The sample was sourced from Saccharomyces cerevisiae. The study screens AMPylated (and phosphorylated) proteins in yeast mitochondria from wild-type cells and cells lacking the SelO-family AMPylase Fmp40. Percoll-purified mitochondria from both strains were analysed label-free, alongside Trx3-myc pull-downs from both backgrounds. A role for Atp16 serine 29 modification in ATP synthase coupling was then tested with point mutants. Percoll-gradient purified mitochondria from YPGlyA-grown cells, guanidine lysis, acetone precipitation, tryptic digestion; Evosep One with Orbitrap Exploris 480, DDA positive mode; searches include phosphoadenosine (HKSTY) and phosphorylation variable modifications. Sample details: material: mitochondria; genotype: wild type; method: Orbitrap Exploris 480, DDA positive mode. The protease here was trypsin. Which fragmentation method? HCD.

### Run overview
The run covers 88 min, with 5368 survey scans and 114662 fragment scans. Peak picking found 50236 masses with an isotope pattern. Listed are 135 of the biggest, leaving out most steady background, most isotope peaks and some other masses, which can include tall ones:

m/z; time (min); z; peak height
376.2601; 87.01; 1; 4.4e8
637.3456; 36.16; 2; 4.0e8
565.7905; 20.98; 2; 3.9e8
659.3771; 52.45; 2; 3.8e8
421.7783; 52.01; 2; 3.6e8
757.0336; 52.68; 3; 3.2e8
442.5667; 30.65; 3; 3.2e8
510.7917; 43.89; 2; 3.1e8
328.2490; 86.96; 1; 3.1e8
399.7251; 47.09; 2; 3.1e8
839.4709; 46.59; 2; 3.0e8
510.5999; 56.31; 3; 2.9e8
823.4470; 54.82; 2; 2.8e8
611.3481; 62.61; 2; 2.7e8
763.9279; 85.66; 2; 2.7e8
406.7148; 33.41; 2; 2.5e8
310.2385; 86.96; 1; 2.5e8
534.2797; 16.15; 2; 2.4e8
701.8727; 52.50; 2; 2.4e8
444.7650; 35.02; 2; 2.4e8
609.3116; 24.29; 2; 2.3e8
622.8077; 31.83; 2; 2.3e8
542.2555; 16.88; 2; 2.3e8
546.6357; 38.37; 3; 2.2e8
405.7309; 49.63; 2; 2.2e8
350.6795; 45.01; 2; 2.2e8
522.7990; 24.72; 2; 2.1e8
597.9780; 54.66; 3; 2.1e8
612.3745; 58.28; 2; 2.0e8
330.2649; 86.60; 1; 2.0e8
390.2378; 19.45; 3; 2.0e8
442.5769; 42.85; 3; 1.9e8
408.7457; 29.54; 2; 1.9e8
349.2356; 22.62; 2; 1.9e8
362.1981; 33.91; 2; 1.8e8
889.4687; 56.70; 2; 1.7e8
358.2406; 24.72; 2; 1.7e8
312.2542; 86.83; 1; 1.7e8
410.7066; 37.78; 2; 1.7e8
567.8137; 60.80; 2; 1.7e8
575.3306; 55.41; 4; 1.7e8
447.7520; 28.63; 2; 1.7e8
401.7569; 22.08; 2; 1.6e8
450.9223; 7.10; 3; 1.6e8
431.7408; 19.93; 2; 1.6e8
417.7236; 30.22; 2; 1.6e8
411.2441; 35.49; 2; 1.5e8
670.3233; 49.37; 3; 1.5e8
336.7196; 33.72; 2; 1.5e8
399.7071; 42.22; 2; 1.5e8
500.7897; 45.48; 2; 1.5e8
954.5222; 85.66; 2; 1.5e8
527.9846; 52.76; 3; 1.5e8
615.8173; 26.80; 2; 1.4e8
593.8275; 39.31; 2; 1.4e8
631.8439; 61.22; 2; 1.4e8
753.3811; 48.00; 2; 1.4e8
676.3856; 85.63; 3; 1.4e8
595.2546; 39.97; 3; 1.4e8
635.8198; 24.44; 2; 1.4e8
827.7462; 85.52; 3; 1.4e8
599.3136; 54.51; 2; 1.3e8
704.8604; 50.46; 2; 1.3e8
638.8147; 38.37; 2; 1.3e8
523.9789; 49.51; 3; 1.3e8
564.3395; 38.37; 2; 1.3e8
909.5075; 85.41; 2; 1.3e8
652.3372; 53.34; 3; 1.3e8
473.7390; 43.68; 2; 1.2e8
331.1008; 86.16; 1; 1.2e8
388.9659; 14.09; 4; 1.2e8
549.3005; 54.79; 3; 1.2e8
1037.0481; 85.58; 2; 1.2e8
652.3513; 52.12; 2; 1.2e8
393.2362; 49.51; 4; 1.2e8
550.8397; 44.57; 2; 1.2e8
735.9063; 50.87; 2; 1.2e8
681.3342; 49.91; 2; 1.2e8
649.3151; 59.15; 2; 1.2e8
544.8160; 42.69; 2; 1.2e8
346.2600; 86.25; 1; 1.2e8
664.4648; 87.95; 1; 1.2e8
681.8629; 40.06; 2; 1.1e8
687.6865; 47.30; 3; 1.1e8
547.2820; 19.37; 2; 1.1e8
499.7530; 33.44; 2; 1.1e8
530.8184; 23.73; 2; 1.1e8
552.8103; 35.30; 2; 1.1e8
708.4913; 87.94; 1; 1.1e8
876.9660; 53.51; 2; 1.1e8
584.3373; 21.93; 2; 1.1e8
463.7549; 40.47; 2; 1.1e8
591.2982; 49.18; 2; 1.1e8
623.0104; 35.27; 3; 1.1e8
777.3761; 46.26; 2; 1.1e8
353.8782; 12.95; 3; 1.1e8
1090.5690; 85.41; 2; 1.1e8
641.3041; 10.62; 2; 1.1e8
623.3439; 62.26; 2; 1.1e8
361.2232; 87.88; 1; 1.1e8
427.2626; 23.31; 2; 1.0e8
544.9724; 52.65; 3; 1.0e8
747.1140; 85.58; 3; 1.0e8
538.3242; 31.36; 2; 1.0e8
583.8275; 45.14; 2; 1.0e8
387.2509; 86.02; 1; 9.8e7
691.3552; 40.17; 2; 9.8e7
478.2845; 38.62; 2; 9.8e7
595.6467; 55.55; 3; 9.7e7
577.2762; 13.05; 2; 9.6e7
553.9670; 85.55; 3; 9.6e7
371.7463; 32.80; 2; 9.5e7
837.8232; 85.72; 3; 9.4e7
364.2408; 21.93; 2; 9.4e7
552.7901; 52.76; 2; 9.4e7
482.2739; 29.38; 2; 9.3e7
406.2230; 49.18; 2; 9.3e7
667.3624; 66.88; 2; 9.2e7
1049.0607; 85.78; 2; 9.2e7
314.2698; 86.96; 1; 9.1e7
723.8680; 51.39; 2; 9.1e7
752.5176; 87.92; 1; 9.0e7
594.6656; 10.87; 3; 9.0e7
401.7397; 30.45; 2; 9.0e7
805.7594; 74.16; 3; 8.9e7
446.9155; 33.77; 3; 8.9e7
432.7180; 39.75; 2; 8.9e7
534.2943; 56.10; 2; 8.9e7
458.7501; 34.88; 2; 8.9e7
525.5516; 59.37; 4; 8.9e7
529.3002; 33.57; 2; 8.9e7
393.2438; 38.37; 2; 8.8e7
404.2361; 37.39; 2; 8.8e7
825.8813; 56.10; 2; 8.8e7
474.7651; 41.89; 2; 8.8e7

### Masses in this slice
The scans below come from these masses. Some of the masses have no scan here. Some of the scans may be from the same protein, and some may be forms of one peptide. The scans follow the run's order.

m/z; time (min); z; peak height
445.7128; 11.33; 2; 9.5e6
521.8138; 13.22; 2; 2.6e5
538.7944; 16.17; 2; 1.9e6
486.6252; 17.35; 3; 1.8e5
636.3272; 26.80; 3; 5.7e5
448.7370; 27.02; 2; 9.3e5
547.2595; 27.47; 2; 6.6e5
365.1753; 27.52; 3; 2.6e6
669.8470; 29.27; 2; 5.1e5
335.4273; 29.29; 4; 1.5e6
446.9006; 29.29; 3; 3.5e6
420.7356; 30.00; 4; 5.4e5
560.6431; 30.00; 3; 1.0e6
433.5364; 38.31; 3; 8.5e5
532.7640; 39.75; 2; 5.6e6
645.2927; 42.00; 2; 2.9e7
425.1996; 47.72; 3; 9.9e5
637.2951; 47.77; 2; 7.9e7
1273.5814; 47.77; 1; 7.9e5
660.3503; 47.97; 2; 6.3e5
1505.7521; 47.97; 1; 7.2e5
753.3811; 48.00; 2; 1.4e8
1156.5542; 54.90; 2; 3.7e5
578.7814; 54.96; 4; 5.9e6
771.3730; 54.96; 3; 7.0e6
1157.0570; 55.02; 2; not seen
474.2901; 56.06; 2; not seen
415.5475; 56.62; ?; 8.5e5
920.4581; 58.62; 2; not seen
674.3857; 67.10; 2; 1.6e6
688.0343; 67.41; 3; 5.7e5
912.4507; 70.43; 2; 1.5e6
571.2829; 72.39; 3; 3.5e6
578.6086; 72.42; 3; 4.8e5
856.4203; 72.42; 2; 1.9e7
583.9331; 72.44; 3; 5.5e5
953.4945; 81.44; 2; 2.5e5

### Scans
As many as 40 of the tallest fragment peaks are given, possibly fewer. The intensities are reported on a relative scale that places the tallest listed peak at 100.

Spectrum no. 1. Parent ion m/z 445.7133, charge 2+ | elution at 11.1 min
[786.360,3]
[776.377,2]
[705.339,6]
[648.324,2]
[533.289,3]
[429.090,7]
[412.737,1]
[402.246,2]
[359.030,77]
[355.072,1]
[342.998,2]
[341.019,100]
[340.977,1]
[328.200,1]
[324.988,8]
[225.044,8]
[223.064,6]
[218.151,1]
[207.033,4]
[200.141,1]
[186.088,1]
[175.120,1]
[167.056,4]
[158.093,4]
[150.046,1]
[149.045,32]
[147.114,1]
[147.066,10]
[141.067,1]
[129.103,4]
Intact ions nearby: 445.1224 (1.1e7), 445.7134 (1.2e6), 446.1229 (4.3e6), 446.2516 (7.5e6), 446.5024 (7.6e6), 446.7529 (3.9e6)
Best candidate: NAGDMINR [90%]
Protein: ATP synthase subunit gamma, mitochondrial (ATP3, P38077)
Interpreted peaks:
- 175.120: y(1)
- 402.246: y(3)
- 533.289: y(4)
- 648.324: y(5)
- 705.339: y(6)
- 776.377: y(7)
- 186.088: b(2)
- 158.093: a(2)

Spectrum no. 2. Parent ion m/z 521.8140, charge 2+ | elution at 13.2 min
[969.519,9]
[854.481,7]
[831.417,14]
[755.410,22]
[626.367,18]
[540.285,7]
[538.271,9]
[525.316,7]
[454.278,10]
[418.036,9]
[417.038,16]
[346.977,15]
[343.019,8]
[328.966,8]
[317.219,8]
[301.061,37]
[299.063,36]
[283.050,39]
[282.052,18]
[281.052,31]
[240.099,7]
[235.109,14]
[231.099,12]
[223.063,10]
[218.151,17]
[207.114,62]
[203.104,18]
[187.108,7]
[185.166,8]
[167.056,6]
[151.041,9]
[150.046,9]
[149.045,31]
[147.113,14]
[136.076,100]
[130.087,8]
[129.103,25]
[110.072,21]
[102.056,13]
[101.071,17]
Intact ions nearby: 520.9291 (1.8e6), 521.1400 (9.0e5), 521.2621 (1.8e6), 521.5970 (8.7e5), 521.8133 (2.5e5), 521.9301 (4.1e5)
Best candidate: LSVEEKPIK [60%]; or something unlisted [40%]
Protein: ATP-dependent RNA helicase SUV3, mitochondrial (SUV3, P32580), if the peptide is right
Interpreted peaks:
- 147.113: y(1)
- 129.103: y(1)-H2O
- 130.087: y(1)-NH3
- 102.056: immonium E

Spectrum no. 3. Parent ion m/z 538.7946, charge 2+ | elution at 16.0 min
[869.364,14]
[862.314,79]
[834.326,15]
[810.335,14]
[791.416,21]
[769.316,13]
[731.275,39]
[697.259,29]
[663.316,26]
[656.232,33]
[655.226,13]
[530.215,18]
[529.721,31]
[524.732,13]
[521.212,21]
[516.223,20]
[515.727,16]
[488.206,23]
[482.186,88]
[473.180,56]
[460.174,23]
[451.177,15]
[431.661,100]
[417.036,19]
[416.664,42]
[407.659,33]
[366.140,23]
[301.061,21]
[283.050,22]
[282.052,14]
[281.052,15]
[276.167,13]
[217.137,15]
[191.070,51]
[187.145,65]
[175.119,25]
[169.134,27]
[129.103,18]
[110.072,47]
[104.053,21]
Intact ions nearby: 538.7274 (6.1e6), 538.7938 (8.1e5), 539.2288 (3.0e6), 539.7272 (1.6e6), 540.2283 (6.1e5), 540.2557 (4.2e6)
Best candidate: ATLKEVEMR [60%]; or something unlisted [40%]
Protein: ATP synthase subunit gamma, mitochondrial (ATP3, P38077), if the peptide is right
Interpreted peaks:
- 175.119: y(1)
- 663.316: y(5)
- 791.416: y(6)
- 104.053: immonium M

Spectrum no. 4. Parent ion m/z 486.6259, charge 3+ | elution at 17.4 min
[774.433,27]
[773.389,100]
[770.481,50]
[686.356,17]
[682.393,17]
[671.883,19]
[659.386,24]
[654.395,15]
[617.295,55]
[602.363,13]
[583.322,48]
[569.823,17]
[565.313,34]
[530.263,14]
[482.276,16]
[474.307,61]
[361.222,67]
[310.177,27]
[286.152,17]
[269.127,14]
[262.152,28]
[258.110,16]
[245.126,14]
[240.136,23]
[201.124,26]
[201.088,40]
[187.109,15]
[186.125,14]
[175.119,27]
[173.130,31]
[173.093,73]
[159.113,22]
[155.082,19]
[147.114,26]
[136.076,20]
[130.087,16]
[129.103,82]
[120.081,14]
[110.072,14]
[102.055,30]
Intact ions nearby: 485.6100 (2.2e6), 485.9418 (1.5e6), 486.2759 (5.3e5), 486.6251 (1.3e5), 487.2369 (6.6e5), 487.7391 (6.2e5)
Best candidate: LSVEEKPIKDGIK at M+2 [70%]; or something unlisted [30%]
Protein: ATP-dependent RNA helicase SUV3, mitochondrial (SUV3, P32580), if the peptide is right
Interpreted peaks:
- 147.114: y(1)
- 159.113: y(3)++
- 770.481: y(7)
- 671.883: y(12)++
- 201.124: b(2)
- 129.103: y(1)-H2O
- 130.087: y(1)-NH3
- 569.823: y(10)-H2O++
- 173.130: a(2)
- 102.055: immonium E

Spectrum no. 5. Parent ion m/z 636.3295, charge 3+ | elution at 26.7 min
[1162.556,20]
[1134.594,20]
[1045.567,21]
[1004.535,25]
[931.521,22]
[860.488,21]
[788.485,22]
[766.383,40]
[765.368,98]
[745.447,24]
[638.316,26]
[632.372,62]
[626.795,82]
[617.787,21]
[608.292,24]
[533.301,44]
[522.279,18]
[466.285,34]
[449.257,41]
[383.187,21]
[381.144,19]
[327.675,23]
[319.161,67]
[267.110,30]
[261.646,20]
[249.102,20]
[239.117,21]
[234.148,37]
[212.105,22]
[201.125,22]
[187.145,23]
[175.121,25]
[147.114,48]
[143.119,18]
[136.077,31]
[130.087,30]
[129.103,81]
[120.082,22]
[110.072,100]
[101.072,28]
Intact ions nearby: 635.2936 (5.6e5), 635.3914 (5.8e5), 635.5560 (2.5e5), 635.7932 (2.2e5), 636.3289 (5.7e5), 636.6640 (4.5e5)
Best candidate: RHLN[Deamidated]DQPNADIVTIGDK [95%]
Protein: ATP synthase subunit gamma, mitochondrial (ATP3, P38077)
Interpreted peaks:
- 147.114: y(1)
- 319.161: y(3)
- 533.301: y(5)
- 632.372: y(6)
- 745.447: y(7)
- 860.488: y(8)
- 931.521: y(9)
- 1045.567: y(10)
- 522.279: b(4)
- 261.646: b(4)++
- 765.368: b(6)
- 383.187: b(6)++
- 1162.556: b(10)
- 638.316: b(11)++
- 129.103: y(1)-H2O
- 130.087: y(1)-NH3
- 201.125: internal VT
- 212.105: internal PN
- 101.072: immonium Q
- 110.072: immonium H

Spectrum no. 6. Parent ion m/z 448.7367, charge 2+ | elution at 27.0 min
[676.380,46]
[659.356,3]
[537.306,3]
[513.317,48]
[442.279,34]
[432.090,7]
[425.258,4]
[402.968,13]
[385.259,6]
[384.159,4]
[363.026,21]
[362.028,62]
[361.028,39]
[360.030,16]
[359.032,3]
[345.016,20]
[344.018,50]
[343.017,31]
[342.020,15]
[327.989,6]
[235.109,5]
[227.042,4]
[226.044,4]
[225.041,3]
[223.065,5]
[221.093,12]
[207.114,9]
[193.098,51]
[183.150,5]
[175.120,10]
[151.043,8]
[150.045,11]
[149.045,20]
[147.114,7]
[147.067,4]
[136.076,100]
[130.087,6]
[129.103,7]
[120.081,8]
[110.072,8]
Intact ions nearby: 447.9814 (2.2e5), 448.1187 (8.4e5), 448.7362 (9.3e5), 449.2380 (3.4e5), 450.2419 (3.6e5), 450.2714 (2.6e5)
Best candidate: GYYAGPLR [99%]
Protein: ATP-dependent RNA helicase SUV3, mitochondrial (SUV3, P32580)
Interpreted peaks:
- 175.120: y(1)
- 385.259: y(3)
- 442.279: y(4)
- 513.317: y(5)
- 676.380: y(6)
- 221.093: b(2)
- 384.159: b(3)
- 659.356: y(6)-NH3
- 193.098: a(2)
- 207.114: internal YA-CO
- 235.109: internal YA
- 136.076: immonium Y

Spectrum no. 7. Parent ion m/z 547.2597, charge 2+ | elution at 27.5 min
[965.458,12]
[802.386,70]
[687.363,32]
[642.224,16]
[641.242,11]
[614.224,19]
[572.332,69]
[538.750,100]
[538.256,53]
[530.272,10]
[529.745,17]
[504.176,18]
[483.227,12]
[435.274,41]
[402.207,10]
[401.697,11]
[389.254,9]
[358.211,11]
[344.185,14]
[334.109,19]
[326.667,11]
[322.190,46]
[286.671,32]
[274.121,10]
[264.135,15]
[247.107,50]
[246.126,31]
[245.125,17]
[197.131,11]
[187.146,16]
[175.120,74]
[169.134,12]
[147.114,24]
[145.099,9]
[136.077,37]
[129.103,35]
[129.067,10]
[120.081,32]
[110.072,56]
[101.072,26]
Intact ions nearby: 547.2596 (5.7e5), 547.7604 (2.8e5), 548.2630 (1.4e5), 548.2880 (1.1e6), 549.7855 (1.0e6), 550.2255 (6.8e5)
Best candidate: QYDDHLFR [99%]
Protein: tRNA threonylcarbamoyladenosine dehydratase 1 (TCD1, P38756)
Interpreted peaks:
- 175.120: y(1)
- 322.190: y(2)
- 435.274: y(3)
- 572.332: y(4)
- 286.671: y(4)++
- 687.363: y(5)
- 344.185: y(5)++
- 802.386: y(6)
- 401.697: y(6)++
- 965.458: y(7)
- 483.227: y(7)++
- 274.121: b(2)-H2O
- 504.176: b(4)-H2O
- 641.242: b(5)-H2O
- 642.224: b(5)-NH3
- 101.072: a(1)
- 264.135: a(2)
- 538.256: precursor-H2O++
- 538.750: precursor-NH3++
- 110.072: immonium H
- 120.081: immonium F
- 136.077: immonium Y

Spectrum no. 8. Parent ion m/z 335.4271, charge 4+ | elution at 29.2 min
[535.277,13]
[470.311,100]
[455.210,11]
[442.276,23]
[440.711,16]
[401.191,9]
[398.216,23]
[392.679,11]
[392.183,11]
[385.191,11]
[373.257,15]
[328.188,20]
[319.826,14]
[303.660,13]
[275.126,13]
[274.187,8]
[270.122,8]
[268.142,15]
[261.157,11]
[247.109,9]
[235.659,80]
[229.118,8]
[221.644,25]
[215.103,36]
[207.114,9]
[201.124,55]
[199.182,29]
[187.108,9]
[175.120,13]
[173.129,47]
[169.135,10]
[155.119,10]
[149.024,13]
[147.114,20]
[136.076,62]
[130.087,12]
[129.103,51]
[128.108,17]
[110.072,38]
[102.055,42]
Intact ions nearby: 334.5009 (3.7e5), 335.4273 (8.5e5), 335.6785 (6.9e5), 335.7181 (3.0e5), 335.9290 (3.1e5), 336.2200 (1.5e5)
Best candidate: VDLLEYAHHNK [99%]
Protein: tRNA threonylcarbamoyladenosine dehydratase 1 (TCD1, P38756)
Interpreted peaks:
- 147.114: y(1)
- 261.157: y(2)
- 398.216: y(3)
- 535.277: y(4)
- 268.142: y(4)++
- 303.660: y(5)++
- 385.191: y(6)++
- 215.103: b(2)
- 328.188: b(3)
- 129.103: y(1)-H2O
- 130.087: y(1)-NH3
- 440.711: y(7)-H2O++
- 187.108: a(2)
- 102.055: immonium E
- 110.072: immonium H
- 136.076: immonium Y

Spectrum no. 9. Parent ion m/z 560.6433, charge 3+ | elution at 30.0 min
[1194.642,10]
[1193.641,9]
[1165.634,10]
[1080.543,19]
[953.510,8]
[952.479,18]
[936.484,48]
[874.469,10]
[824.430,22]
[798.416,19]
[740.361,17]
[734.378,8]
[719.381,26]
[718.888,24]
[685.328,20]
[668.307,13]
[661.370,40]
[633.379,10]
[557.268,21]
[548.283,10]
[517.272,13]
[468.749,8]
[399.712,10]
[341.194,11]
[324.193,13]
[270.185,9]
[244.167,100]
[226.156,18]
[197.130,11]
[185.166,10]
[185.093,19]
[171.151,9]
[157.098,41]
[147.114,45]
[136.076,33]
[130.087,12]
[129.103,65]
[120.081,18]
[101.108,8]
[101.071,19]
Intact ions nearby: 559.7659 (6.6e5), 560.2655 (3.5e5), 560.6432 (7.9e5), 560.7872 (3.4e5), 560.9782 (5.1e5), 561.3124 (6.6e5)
Best candidate: LRDYIYQQLKDPK [99%]
Protein: ATP-dependent RNA helicase SUV3, mitochondrial (SUV3, P32580)
Interpreted peaks:
- 147.114: y(1)
- 244.167: y(2)
- 548.283: b(4)
- 661.370: b(5)
- 824.430: b(6)
- 952.479: b(7)
- 1080.543: b(8)
- 1193.641: b(9)
- 718.888: b(11)++
- 129.103: y(1)-H2O
- 130.087: y(1)-NH3
- 226.156: y(2)-H2O
- 633.379: a(5)
- 1165.634: a(9)
- 101.071: immonium Q
- 101.108: immonium K
- 136.076: immonium Y
- 1194.642: b(9) isotope

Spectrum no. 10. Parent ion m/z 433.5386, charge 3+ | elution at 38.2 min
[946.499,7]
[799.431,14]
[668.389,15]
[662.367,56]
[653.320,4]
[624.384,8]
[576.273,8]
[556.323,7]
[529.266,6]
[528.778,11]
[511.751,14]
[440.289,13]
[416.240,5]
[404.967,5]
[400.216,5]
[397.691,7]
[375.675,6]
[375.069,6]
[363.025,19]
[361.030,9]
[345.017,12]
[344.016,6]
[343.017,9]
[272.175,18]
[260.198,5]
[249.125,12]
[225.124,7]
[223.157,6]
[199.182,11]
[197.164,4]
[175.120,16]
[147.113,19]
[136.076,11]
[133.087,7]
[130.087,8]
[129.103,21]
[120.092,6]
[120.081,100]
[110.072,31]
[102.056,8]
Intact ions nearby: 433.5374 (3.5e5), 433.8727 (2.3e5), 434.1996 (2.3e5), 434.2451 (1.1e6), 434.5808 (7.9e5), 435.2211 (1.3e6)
Best candidate: FEIDTDANVPR, carrying a sodium ion in place of a proton (+21.982 Da) at an undetermined site [90%]
Protein: ATP synthase subunit gamma, mitochondrial (ATP3, P38077)
Interpreted peaks:
- 175.120: y(1)
- 272.175: y(2)
- 556.323: y(5)
- 397.691: y(7)++
- 511.751: y(9)++
- 576.273: y(10)++
- 249.125: a(2)
- 102.056: immonium E
- 120.081: immonium F

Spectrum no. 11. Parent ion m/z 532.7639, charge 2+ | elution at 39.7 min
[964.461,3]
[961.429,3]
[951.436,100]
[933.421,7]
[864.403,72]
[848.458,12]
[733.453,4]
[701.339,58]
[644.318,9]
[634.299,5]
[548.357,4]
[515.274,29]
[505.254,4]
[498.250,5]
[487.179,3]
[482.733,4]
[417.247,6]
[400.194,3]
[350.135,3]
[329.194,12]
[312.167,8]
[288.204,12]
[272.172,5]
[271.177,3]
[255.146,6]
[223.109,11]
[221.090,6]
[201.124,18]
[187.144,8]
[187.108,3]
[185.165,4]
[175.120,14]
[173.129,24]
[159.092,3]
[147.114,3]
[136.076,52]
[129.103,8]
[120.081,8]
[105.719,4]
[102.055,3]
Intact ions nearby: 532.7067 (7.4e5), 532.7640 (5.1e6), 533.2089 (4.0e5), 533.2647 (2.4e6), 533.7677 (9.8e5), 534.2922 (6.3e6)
Best candidate: ISYGEWGPR [99%]
Protein: Cytochrome c oxidase subunit 5A, mitochondrial (COX5A, P00424) (or a close relative)
Interpreted peaks:
- 175.120: y(1)
- 272.172: y(2)
- 329.194: y(3)
- 515.274: y(4)
- 644.318: y(5)
- 701.339: y(6)
- 864.403: y(7)
- 951.436: y(8)
- 201.124: b(2)
- 255.146: y(2)-NH3
- 312.167: y(3)-NH3
- 498.250: y(4)-NH3
- 933.421: y(8)-H2O
- 173.129: a(2)
- 350.135: internal YGE
- 102.055: immonium E
- 136.076: immonium Y
- 159.092: immonium W

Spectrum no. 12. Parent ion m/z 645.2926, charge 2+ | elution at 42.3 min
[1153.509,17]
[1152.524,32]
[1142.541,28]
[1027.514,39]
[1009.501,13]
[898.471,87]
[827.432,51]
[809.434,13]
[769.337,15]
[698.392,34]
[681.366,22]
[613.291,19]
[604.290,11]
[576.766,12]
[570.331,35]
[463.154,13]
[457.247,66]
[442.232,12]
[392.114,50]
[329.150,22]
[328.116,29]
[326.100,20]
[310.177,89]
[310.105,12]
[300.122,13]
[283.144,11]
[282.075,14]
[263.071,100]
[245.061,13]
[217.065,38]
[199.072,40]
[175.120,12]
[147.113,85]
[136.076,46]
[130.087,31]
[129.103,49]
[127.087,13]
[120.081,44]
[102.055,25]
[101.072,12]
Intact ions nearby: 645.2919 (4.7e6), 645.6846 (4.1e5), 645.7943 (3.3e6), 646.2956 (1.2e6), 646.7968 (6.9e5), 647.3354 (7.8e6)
Best candidate: M[Oxidation]DEAEQLFYK [99%]
Protein: ATP synthase subunit gamma, mitochondrial (ATP3, P38077)
Interpreted peaks:
- 147.113: y(1)
- 310.177: y(2)
- 457.247: y(3)
- 570.331: y(4)
- 698.392: y(5)
- 827.432: y(6)
- 898.471: y(7)
- 1027.514: y(8)
- 1142.541: y(9)
- 263.071: b(2)
- 392.114: b(3)
- 463.154: b(4)
- 129.103: y(1)-H2O
- 130.087: y(1)-NH3
- 681.366: y(5)-NH3
- 1009.501: y(8)-H2O
- 199.072: b(2)-CH4SO
- 245.061: b(2)-H2O
- 328.116: b(3)-CH4SO
- 769.337: b(7)-CH4SO
- 613.291: precursor-CH4SO++
- 329.150: internal AEQ
- 442.232: internal AEQL
- 101.072: immonium Q
- 102.055: immonium E
- 120.081: immonium F
- 136.076: immonium Y

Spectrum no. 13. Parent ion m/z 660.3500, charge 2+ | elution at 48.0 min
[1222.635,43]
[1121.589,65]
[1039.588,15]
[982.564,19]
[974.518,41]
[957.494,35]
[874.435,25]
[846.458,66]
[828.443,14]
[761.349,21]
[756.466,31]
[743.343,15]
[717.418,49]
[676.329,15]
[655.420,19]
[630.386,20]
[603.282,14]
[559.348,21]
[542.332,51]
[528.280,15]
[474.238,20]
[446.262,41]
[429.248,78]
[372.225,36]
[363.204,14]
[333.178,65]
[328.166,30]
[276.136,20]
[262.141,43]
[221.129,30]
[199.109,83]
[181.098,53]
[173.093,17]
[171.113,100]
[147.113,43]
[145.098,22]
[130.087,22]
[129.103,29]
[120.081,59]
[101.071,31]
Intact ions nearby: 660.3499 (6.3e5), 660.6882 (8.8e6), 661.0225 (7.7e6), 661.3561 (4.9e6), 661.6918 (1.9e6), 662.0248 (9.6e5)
Best candidate: PTFQESALIADK [99%]
Protein: ATP synthase subunit gamma, mitochondrial (ATP3, P38077)
Interpreted peaks:
- 147.113: y(1)
- 262.141: y(2)
- 333.178: y(3)
- 446.262: y(4)
- 559.348: y(5)
- 630.386: y(6)
- 717.418: y(7)
- 846.458: y(8)
- 974.518: y(9)
- 1121.589: y(10)
- 1222.635: y(11)
- 199.109: b(2)
- 474.238: b(4)
- 603.282: b(5)
- 761.349: b(7)
- 874.435: b(8)
- 129.103: y(1)-H2O
- 130.087: y(1)-NH3
- 828.443: y(8)-H2O
- 957.494: y(9)-NH3
- 181.098: b(2)-H2O
- 328.166: b(3)-H2O
- 743.343: b(7)-H2O
- 171.113: a(2)
- 276.136: internal FQ
- 101.071: immonium Q
- 120.081: immonium F

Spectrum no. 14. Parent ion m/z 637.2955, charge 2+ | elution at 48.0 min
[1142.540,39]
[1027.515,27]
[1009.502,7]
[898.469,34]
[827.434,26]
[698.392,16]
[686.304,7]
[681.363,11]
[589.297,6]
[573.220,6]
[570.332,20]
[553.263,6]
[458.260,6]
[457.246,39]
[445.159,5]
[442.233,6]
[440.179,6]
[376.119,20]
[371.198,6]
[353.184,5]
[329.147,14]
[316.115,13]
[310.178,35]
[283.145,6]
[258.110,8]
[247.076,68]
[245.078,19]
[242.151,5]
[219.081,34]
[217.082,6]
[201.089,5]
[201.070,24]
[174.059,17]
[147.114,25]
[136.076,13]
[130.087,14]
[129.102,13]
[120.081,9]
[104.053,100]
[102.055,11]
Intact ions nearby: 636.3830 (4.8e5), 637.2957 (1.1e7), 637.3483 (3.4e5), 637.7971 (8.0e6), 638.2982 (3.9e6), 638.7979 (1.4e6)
Relative to scan 12, this peptide measures about 15.99 Da lighter. Recurring here: that scan's y(2), y(3), y(4), y(5), y(6), y(7), y(8) and y(9). Shifted by that mass: that scan's b(2) to 247.076, b(3) to 376.119.
Best candidate: MDEAEQLFYK [99%]
Protein: ATP synthase subunit gamma, mitochondrial (ATP3, P38077)
Interpreted peaks:
- 147.114: y(1)
- 310.178: y(2)
- 457.246: y(3)
- 570.332: y(4)
- 698.392: y(5)
- 827.434: y(6)
- 898.469: y(7)
- 1027.515: y(8)
- 1142.540: y(9)
- 247.076: b(2)
- 376.119: b(3)
- 129.102: y(1)-H2O
- 130.087: y(1)-NH3
- 681.363: y(5)-NH3
- 1009.502: y(8)-H2O
- 219.081: a(2)
- 201.089: internal EA
- 217.082: internal DE-CO
- 242.151: internal QL
- 245.078: internal DE
- 258.110: internal EQ
- 316.115: internal DEA
- 329.147: internal AEQ
- 442.233: internal AEQL
- 445.159: internal DEAE
- 102.055: immonium E
- 104.053: immonium M
- 120.081: immonium F
- 136.076: immonium Y

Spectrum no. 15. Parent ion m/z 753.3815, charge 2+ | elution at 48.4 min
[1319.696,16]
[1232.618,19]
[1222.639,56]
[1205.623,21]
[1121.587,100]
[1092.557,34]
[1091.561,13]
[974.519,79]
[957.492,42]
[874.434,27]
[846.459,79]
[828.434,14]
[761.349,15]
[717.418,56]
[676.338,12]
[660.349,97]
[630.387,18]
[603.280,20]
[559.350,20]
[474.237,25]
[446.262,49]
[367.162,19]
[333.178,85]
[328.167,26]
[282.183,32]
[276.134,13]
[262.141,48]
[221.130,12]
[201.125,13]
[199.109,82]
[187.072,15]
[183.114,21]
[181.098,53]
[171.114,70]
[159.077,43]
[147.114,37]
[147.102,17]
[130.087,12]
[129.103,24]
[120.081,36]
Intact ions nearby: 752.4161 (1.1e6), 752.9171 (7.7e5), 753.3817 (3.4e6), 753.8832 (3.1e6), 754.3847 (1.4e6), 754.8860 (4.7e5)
Relative to scan 13, this peptide measures about 186.06 Da heavier. The two peak together, so the shorter may have broken off the longer in the ion source. The peaks in common include that scan's y(4), y(5), y(6), y(7), y(8), y(9), y(10) and y(11).
Best candidate: DAPTFQESALIADK [99%]
Protein: ATP synthase subunit gamma, mitochondrial (ATP3, P38077)
Interpreted peaks:
- 147.114: y(1)
- 262.141: y(2)
- 333.178: y(3)
- 446.262: y(4)
- 559.350: y(5)
- 630.387: y(6)
- 717.418: y(7)
- 846.459: y(8)
- 974.519: y(9)
- 1121.587: y(10)
- 1222.639: y(11)
- 1319.696: y(12)
- 660.349: y(12)++
- 187.072: b(2)
- 129.103: y(1)-H2O
- 130.087: y(1)-NH3
- 957.492: y(9)-NH3
- 1205.623: y(11)-NH3
- 367.162: b(4)-H2O
- 159.077: a(2)
- 171.114: internal PT-CO
- 181.098: internal PT-H2O
- 199.109: internal PT
- 276.134: internal FQ
- 474.237: internal PTFQ
- 603.280: internal PTFQE
- 120.081: immonium F

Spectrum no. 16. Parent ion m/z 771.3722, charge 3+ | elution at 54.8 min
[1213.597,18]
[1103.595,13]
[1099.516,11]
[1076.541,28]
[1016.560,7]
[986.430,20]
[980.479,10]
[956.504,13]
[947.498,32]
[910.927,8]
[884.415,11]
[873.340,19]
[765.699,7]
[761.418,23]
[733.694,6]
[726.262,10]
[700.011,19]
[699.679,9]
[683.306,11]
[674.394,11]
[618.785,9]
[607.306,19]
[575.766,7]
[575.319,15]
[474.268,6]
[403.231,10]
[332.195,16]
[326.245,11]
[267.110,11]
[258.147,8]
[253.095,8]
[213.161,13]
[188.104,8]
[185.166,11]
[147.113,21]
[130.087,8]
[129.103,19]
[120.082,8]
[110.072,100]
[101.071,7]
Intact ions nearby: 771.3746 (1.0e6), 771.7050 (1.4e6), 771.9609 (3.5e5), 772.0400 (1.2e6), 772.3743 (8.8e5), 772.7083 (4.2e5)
Best candidate: NTHDEEFLIHEWSVTAAGQK [99%]
Protein: Cytochrome c oxidase assembly factor 1 (COA1, P40452)
Interpreted peaks:
- 147.113: y(1)
- 332.195: y(3)
- 403.231: y(4)
- 474.268: y(5)
- 575.319: y(6)
- 674.394: y(7)
- 761.418: y(8)
- 947.498: y(9)
- 1076.541: y(10)
- 1213.597: y(11)
- 607.306: y(11)++
- 980.479: y(17)++
- 699.679: y(18)+++
- 726.262: b(6)
- 873.340: b(7)
- 986.430: b(8)
- 1099.516: b(9)
- 618.785: b(10)++
- 683.306: b(11)++
- 129.103: y(1)-H2O
- 130.087: y(1)-NH3
- 258.147: y(2)-NH3
- 910.927: b(15)-H2O++
- 188.104: a(2)
- 765.699: precursor-NH3+++
- 253.095: internal HD
- 267.110: internal HE
- 101.071: immonium Q
- 110.072: immonium H
- 120.082: immonium F
- 700.011: y(18)+++ isotope

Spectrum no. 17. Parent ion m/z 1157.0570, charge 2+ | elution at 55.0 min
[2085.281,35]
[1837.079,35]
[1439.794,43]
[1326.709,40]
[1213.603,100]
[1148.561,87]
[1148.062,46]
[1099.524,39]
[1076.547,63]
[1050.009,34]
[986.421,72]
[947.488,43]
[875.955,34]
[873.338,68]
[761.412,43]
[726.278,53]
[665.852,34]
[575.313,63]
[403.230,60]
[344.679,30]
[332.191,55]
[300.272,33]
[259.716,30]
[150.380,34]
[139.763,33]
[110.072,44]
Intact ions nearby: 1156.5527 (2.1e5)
Best candidate: NTHDEEFLIHEWSVTAAGQK at M+1 [99%]
Protein: Cytochrome c oxidase assembly factor 1 (COA1, P40452)
Interpreted peaks:
- 332.191: y(3)
- 403.230: y(4)
- 575.313: y(6)
- 761.412: y(8)
- 947.488: y(9)
- 1076.547: y(10)
- 1213.603: y(11)
- 726.278: b(6)
- 873.338: b(7)
- 986.421: b(8)
- 1099.524: b(9)
- 110.072: immonium H

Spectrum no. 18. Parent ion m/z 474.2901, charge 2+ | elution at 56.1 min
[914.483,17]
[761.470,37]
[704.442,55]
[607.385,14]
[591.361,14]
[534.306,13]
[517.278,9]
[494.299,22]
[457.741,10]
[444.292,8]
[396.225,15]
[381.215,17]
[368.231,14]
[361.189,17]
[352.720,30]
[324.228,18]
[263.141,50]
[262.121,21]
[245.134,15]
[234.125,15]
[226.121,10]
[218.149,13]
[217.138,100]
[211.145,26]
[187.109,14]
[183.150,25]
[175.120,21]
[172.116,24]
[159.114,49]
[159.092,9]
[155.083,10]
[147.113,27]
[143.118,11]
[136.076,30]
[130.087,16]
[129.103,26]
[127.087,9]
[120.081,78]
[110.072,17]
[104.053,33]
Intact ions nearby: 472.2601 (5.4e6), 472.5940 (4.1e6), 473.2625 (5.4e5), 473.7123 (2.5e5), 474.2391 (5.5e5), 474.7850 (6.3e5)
Best candidate: SVGLFAVVR [99%]
Protein: Cytochrome c oxidase subunit 5A, mitochondrial (COX5A, P00424)
Interpreted peaks:
- 175.120: y(1)
- 444.292: y(4)
- 591.361: y(5)
- 704.442: y(6)
- 352.720: y(6)++
- 761.470: y(7)
- 187.109: b(2)
- 226.121: b(3)-H2O
- 159.114: a(2)
- 120.081: immonium F

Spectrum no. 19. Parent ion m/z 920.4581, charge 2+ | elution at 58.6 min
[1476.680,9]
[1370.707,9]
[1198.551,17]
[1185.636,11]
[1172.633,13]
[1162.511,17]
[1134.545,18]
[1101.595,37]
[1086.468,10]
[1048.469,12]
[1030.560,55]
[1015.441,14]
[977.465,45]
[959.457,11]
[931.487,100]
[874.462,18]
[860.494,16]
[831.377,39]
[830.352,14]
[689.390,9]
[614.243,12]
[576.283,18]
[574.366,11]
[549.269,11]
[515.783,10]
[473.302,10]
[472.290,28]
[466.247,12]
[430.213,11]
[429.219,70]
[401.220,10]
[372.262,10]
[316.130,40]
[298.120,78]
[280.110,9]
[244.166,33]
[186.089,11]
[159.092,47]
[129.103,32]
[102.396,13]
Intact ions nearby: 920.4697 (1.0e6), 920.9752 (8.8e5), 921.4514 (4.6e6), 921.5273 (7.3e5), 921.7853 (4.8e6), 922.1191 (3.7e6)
Best candidate: VSINDISM[Oxidation]TEFDPISR [25%]; or YGLNQM[Oxidation]ADEKESLVVK [15%]; or something unlisted [60%]
Protein: tRNA threonylcarbamoyladenosine dehydratase 1 (TCD1, P38756), if the peptide is right
Interpreted peaks (top candidate):
- 472.290: y(4)
- 1198.551: y(10)
- 977.465: b(9)
- 1134.545: y(10)-CH4SO
- 959.457: b(9)-H2O

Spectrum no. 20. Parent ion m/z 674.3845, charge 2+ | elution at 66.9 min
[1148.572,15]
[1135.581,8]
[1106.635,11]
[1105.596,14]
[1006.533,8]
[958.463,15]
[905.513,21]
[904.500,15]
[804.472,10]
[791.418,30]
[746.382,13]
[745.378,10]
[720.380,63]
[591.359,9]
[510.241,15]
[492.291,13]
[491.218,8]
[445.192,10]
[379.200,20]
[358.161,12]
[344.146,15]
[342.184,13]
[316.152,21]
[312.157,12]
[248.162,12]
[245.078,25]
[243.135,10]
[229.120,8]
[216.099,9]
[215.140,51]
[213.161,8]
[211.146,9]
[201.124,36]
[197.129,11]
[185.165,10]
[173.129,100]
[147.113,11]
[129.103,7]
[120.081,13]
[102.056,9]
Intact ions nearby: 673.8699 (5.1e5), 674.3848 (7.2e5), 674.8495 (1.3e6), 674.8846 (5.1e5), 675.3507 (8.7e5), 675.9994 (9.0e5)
Best candidate: EISLTNVVLMTK [99%]
Protein: tRNA threonylcarbamoyladenosine dehydratase 1 (TCD1, P38756)
Interpreted peaks:
- 147.113: y(1)
- 248.162: y(2)
- 379.200: y(3)
- 492.291: y(4)
- 591.359: y(5)
- 804.472: y(7)
- 905.513: y(8)
- 243.135: b(2)
- 129.103: y(1)-H2O
- 312.157: b(3)-H2O
- 102.056: a(1)
- 215.140: a(2)
Looks chimeric with: SLDELAPLMMTK, charge 2, m/z 674.85; its peaks: b(2) 201.124, b(3) 316.152, b(4) 445.192, y(4) 510.241, y(6) 720.380, y(7) 791.418, y(8) 904.500, y(10) 1148.572

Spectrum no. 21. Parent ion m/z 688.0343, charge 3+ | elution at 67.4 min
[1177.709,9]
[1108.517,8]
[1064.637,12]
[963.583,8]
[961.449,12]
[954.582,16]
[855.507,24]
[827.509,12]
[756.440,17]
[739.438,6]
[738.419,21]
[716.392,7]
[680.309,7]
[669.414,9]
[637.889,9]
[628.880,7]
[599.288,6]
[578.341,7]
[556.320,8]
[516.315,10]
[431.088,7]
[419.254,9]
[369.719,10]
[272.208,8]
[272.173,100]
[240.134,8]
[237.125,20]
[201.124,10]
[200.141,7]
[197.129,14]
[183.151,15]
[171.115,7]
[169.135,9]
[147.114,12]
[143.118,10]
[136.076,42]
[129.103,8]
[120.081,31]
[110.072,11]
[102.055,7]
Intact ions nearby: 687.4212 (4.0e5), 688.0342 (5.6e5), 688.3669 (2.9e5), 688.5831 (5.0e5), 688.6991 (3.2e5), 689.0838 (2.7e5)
Best candidate: RGIATGISVVFSNEMLDPR [90%]
Protein: tRNA threonylcarbamoyladenosine dehydratase 1 (TCD1, P38756)
Interpreted peaks:
- 272.173: y(2)
- 961.449: y(8)
- 1108.517: y(9)
- 556.320: b(6)
- 669.414: b(7)
- 756.440: b(8)
- 855.507: b(9)
- 954.582: b(10)
- 716.392: b(14)++
- 738.419: b(8)-H2O
- 369.719: b(8)-H2O++
- 419.254: b(9)-H2O++
- 143.118: internal GI-CO
- 171.115: internal GI
- 201.124: internal IS
- 102.055: immonium E
- 120.081: immonium F

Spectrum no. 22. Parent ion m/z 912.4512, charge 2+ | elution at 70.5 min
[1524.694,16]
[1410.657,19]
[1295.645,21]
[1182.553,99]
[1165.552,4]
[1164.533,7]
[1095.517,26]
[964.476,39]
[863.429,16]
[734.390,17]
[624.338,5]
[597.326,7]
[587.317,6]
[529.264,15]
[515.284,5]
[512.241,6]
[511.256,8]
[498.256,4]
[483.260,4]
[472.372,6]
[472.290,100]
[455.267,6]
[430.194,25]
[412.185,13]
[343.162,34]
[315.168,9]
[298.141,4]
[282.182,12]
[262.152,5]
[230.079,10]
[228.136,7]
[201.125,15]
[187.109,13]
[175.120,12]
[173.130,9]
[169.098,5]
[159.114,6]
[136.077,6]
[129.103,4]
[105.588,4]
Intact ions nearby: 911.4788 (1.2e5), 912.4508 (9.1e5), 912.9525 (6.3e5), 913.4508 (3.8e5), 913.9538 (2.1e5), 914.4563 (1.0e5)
Best candidate: VSINDISMTEFDPISR [99%]
Protein: tRNA threonylcarbamoyladenosine dehydratase 1 (TCD1, P38756)
Interpreted peaks:
- 175.120: y(1)
- 262.152: y(2)
- 472.290: y(4)
- 587.317: y(5)
- 734.390: y(6)
- 863.429: y(7)
- 964.476: y(8)
- 1095.517: y(9)
- 1182.553: y(10)
- 1295.645: y(11)
- 1410.657: y(12)
- 1524.694: y(13)
- 187.109: b(2)
- 529.264: b(5)
- 455.267: y(4)-NH3
- 1164.533: y(10)-H2O
- 169.098: b(2)-H2O
- 282.182: b(3)-H2O
- 511.256: b(5)-H2O
- 512.241: b(5)-NH3
- 624.338: b(6)-H2O
- 159.114: a(2)
- 173.130: internal SI-CO
- 201.125: internal SI
- 228.136: internal IN
- 230.079: internal ND
- 315.168: internal SIN
- 343.162: internal IND
- 430.194: internal SIND

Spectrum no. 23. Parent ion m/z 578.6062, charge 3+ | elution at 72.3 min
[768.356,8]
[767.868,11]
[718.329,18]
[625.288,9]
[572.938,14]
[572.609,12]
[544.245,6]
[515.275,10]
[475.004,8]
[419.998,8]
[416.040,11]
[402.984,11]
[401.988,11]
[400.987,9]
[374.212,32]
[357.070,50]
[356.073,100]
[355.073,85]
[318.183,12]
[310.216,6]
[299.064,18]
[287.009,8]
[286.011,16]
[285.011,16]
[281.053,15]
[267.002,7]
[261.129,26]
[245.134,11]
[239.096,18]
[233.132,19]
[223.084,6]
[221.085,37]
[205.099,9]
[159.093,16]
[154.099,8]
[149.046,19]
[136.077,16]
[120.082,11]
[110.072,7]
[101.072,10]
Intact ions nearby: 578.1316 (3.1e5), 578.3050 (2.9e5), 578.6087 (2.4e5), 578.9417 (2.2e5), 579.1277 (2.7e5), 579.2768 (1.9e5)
Best candidate: unidentified

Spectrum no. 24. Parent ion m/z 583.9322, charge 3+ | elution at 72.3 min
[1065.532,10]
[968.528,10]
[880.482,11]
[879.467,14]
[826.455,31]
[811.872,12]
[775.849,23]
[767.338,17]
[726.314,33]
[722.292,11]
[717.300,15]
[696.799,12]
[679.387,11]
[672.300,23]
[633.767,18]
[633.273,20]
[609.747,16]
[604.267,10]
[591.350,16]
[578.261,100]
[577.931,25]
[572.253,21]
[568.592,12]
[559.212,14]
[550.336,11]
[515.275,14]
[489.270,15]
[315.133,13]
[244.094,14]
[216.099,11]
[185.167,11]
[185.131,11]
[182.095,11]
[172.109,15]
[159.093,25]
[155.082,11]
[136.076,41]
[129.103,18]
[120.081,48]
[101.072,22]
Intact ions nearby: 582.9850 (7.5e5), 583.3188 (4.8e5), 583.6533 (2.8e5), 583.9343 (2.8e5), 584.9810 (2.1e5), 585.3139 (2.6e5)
Best candidate: not identified

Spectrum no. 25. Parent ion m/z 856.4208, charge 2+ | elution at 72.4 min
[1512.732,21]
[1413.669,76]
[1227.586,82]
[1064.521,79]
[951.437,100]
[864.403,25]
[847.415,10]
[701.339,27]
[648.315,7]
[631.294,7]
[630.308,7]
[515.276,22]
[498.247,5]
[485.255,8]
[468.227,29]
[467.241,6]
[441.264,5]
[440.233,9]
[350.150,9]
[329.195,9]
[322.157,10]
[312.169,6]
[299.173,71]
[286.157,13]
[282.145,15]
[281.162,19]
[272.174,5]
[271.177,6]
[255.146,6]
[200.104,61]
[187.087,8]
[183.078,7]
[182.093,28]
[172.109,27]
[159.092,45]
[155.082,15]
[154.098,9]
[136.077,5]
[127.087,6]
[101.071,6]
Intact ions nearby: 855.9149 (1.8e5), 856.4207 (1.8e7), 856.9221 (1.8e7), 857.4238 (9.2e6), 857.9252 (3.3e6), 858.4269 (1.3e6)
Against scan 11, this peptide measures about 647.31 Da heavier. Shared peaks include that scan's y(2), y(3), y(4), y(6), y(7) and y(8).
Best candidate: QAVWYISYGEWGPR [99%]
Protein: Cytochrome c oxidase subunit 5A, mitochondrial (COX5A, P00424)
Interpreted peaks:
- 272.174: y(2)
- 329.195: y(3)
- 515.276: y(4)
- 701.339: y(6)
- 864.403: y(7)
- 951.437: y(8)
- 1064.521: y(9)
- 1227.586: y(10)
- 1413.669: y(11)
- 1512.732: y(12)
- 200.104: b(2)
- 299.173: b(3)
- 485.255: b(4)
- 648.315: b(5)
- 255.146: y(2)-NH3
- 312.169: y(3)-NH3
- 498.247: y(4)-NH3
- 182.093: b(2)-H2O
- 183.078: b(2)-NH3
- 281.162: b(3)-H2O
- 282.145: b(3)-NH3
- 467.241: b(4)-H2O
- 468.227: b(4)-NH3
- 630.308: b(5)-H2O
- 631.294: b(5)-NH3
- 101.071: a(1)
- 172.109: a(2)
- 271.177: a(3)
- 847.415: precursor-H2O++
- 127.087: internal GP-CO
- 155.082: internal GP
- 286.157: internal VW
- 322.157: internal WY-CO
- 350.150: internal WY
- 136.077: immonium Y
- 159.092: immonium W

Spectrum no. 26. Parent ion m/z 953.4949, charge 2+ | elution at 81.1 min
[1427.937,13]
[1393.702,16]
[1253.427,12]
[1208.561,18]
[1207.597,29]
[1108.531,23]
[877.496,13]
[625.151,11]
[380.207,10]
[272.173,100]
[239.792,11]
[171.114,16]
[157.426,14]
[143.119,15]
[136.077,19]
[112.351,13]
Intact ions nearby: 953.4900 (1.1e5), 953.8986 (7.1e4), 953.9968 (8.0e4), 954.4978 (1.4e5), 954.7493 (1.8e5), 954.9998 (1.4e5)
Best candidate: GIATGISVVFSNEMLDPR [90%]
Protein: tRNA threonylcarbamoyladenosine dehydratase 1 (TCD1, P38756)
Interpreted peaks:
- 272.173: y(2)
- 1108.531: y(9)
- 1207.597: y(10)
- 1393.702: y(12)
- 171.114: b(2)
- 143.119: a(2)

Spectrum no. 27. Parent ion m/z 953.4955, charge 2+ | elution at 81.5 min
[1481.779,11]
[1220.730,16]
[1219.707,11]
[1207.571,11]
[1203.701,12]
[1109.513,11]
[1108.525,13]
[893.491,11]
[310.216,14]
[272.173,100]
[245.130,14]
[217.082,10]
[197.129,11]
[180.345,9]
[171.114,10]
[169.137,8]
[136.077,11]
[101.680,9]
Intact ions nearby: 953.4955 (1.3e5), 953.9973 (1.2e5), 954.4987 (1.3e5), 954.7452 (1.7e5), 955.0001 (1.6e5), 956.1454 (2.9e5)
Same precursor as scan 26 and at about the same time. Recurring here: that scan's b(2), y(2), y(9) and y(10).
Best candidate: GIATGISVVFSNEMLDPR [60%]; or something unlisted [40%]
Protein: tRNA threonylcarbamoyladenosine dehydratase 1 (TCD1, P38756), if the peptide is right
Interpreted peaks:
- 272.173: y(2)
- 1108.525: y(9)
- 1207.571: y(10)
- 171.114: b(2)
- 245.130: internal ML

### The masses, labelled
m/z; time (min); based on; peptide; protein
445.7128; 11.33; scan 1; NAGDMINR; ATP3
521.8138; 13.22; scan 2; LSVEEKPIK (uncertain); SUV3, if the peptide is right
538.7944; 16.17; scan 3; ATLKEVEMR (uncertain); ATP3, if the peptide is right
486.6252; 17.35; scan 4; LSVEEKPIKDGIK at M+2 (uncertain); SUV3, if the peptide is right
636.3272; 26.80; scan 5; RHLN[Deamidated]DQPNADIVTIGDK; ATP3
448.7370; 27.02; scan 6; GYYAGPLR; SUV3
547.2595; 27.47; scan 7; QYDDHLFR; TCD1
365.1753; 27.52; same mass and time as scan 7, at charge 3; QYDDHLFR; TCD1
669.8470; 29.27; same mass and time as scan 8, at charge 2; VDLLEYAHHNK; TCD1
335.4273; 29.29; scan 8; VDLLEYAHHNK; TCD1
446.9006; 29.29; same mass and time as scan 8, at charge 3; VDLLEYAHHNK; TCD1
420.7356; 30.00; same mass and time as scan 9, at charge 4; LRDYIYQQLKDPK; SUV3
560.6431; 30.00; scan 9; LRDYIYQQLKDPK; SUV3
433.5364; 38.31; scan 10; FEIDTDANVPR with a sodium ion in place of a proton (+21.982 Da) (unlocalised); ATP3
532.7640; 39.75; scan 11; ISYGEWGPR; COX5A (or a close relative)
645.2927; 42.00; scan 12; M[Oxidation]DEAEQLFYK; ATP3
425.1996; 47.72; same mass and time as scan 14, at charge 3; MDEAEQLFYK; ATP3
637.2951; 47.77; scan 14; MDEAEQLFYK; ATP3
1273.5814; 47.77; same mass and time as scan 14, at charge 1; MDEAEQLFYK; ATP3
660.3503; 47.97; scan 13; PTFQESALIADK; ATP3
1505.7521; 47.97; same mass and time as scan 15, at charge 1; DAPTFQESALIADK; ATP3
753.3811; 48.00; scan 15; DAPTFQESALIADK; ATP3
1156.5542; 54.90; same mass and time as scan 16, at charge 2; NTHDEEFLIHEWSVTAAGQK; COA1
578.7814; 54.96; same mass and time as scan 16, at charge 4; NTHDEEFLIHEWSVTAAGQK; COA1
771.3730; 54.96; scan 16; NTHDEEFLIHEWSVTAAGQK; COA1
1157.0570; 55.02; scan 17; NTHDEEFLIHEWSVTAAGQK at M+1; COA1
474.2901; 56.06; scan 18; SVGLFAVVR; COX5A
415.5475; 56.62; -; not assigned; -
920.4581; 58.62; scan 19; VSINDISM[Oxidation]TEFDPISR (only a guess); TCD1, if the peptide is right
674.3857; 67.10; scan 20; EISLTNVVLMTK; TCD1
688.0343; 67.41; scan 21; RGIATGISVVFSNEMLDPR; TCD1
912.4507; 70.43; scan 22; VSINDISMTEFDPISR; TCD1
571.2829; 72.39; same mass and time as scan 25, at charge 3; QAVWYISYGEWGPR; COX5A
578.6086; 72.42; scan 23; not assigned; -
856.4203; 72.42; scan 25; QAVWYISYGEWGPR; COX5A
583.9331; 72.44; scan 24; not assigned; -
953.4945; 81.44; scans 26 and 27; GIATGISVVFSNEMLDPR; TCD1

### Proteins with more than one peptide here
- Scans 1, 5, 10, 12, 13, 14 and 15: 6 peptides of ATP synthase subunit gamma, mitochondrial (ATP3, P38077). These scans cover residues 77-86, 130-146, 169-182, 230-240 and 276-283 of its 311 residues. Scan 3 may belong here too.
- Scans 6 and 9: 2 peptides of ATP-dependent RNA helicase SUV3, mitochondrial (SUV3, P32580). These scans cover residues 116-128 and 259-266 of its 737 residues. Scans 2 and 4 may belong here too.
- Scans 7, 8, 20, 21, 22 and 26: 6 peptides of tRNA threonylcarbamoyladenosine dehydratase 1 (TCD1, P38756). These scans cover residues 47-54, 183-193, 211-226, 235-253 and 378-389 of its 429 residues. Scans 19 and 27 may belong here too.
- Scans 11, 18 and 25: 3 peptides of Cytochrome c oxidase subunit 5A, mitochondrial (COX5A, P00424). These scans cover residues 70-83 and 106-114 of its 153 residues. 1 of the peptides could also come from a close relative.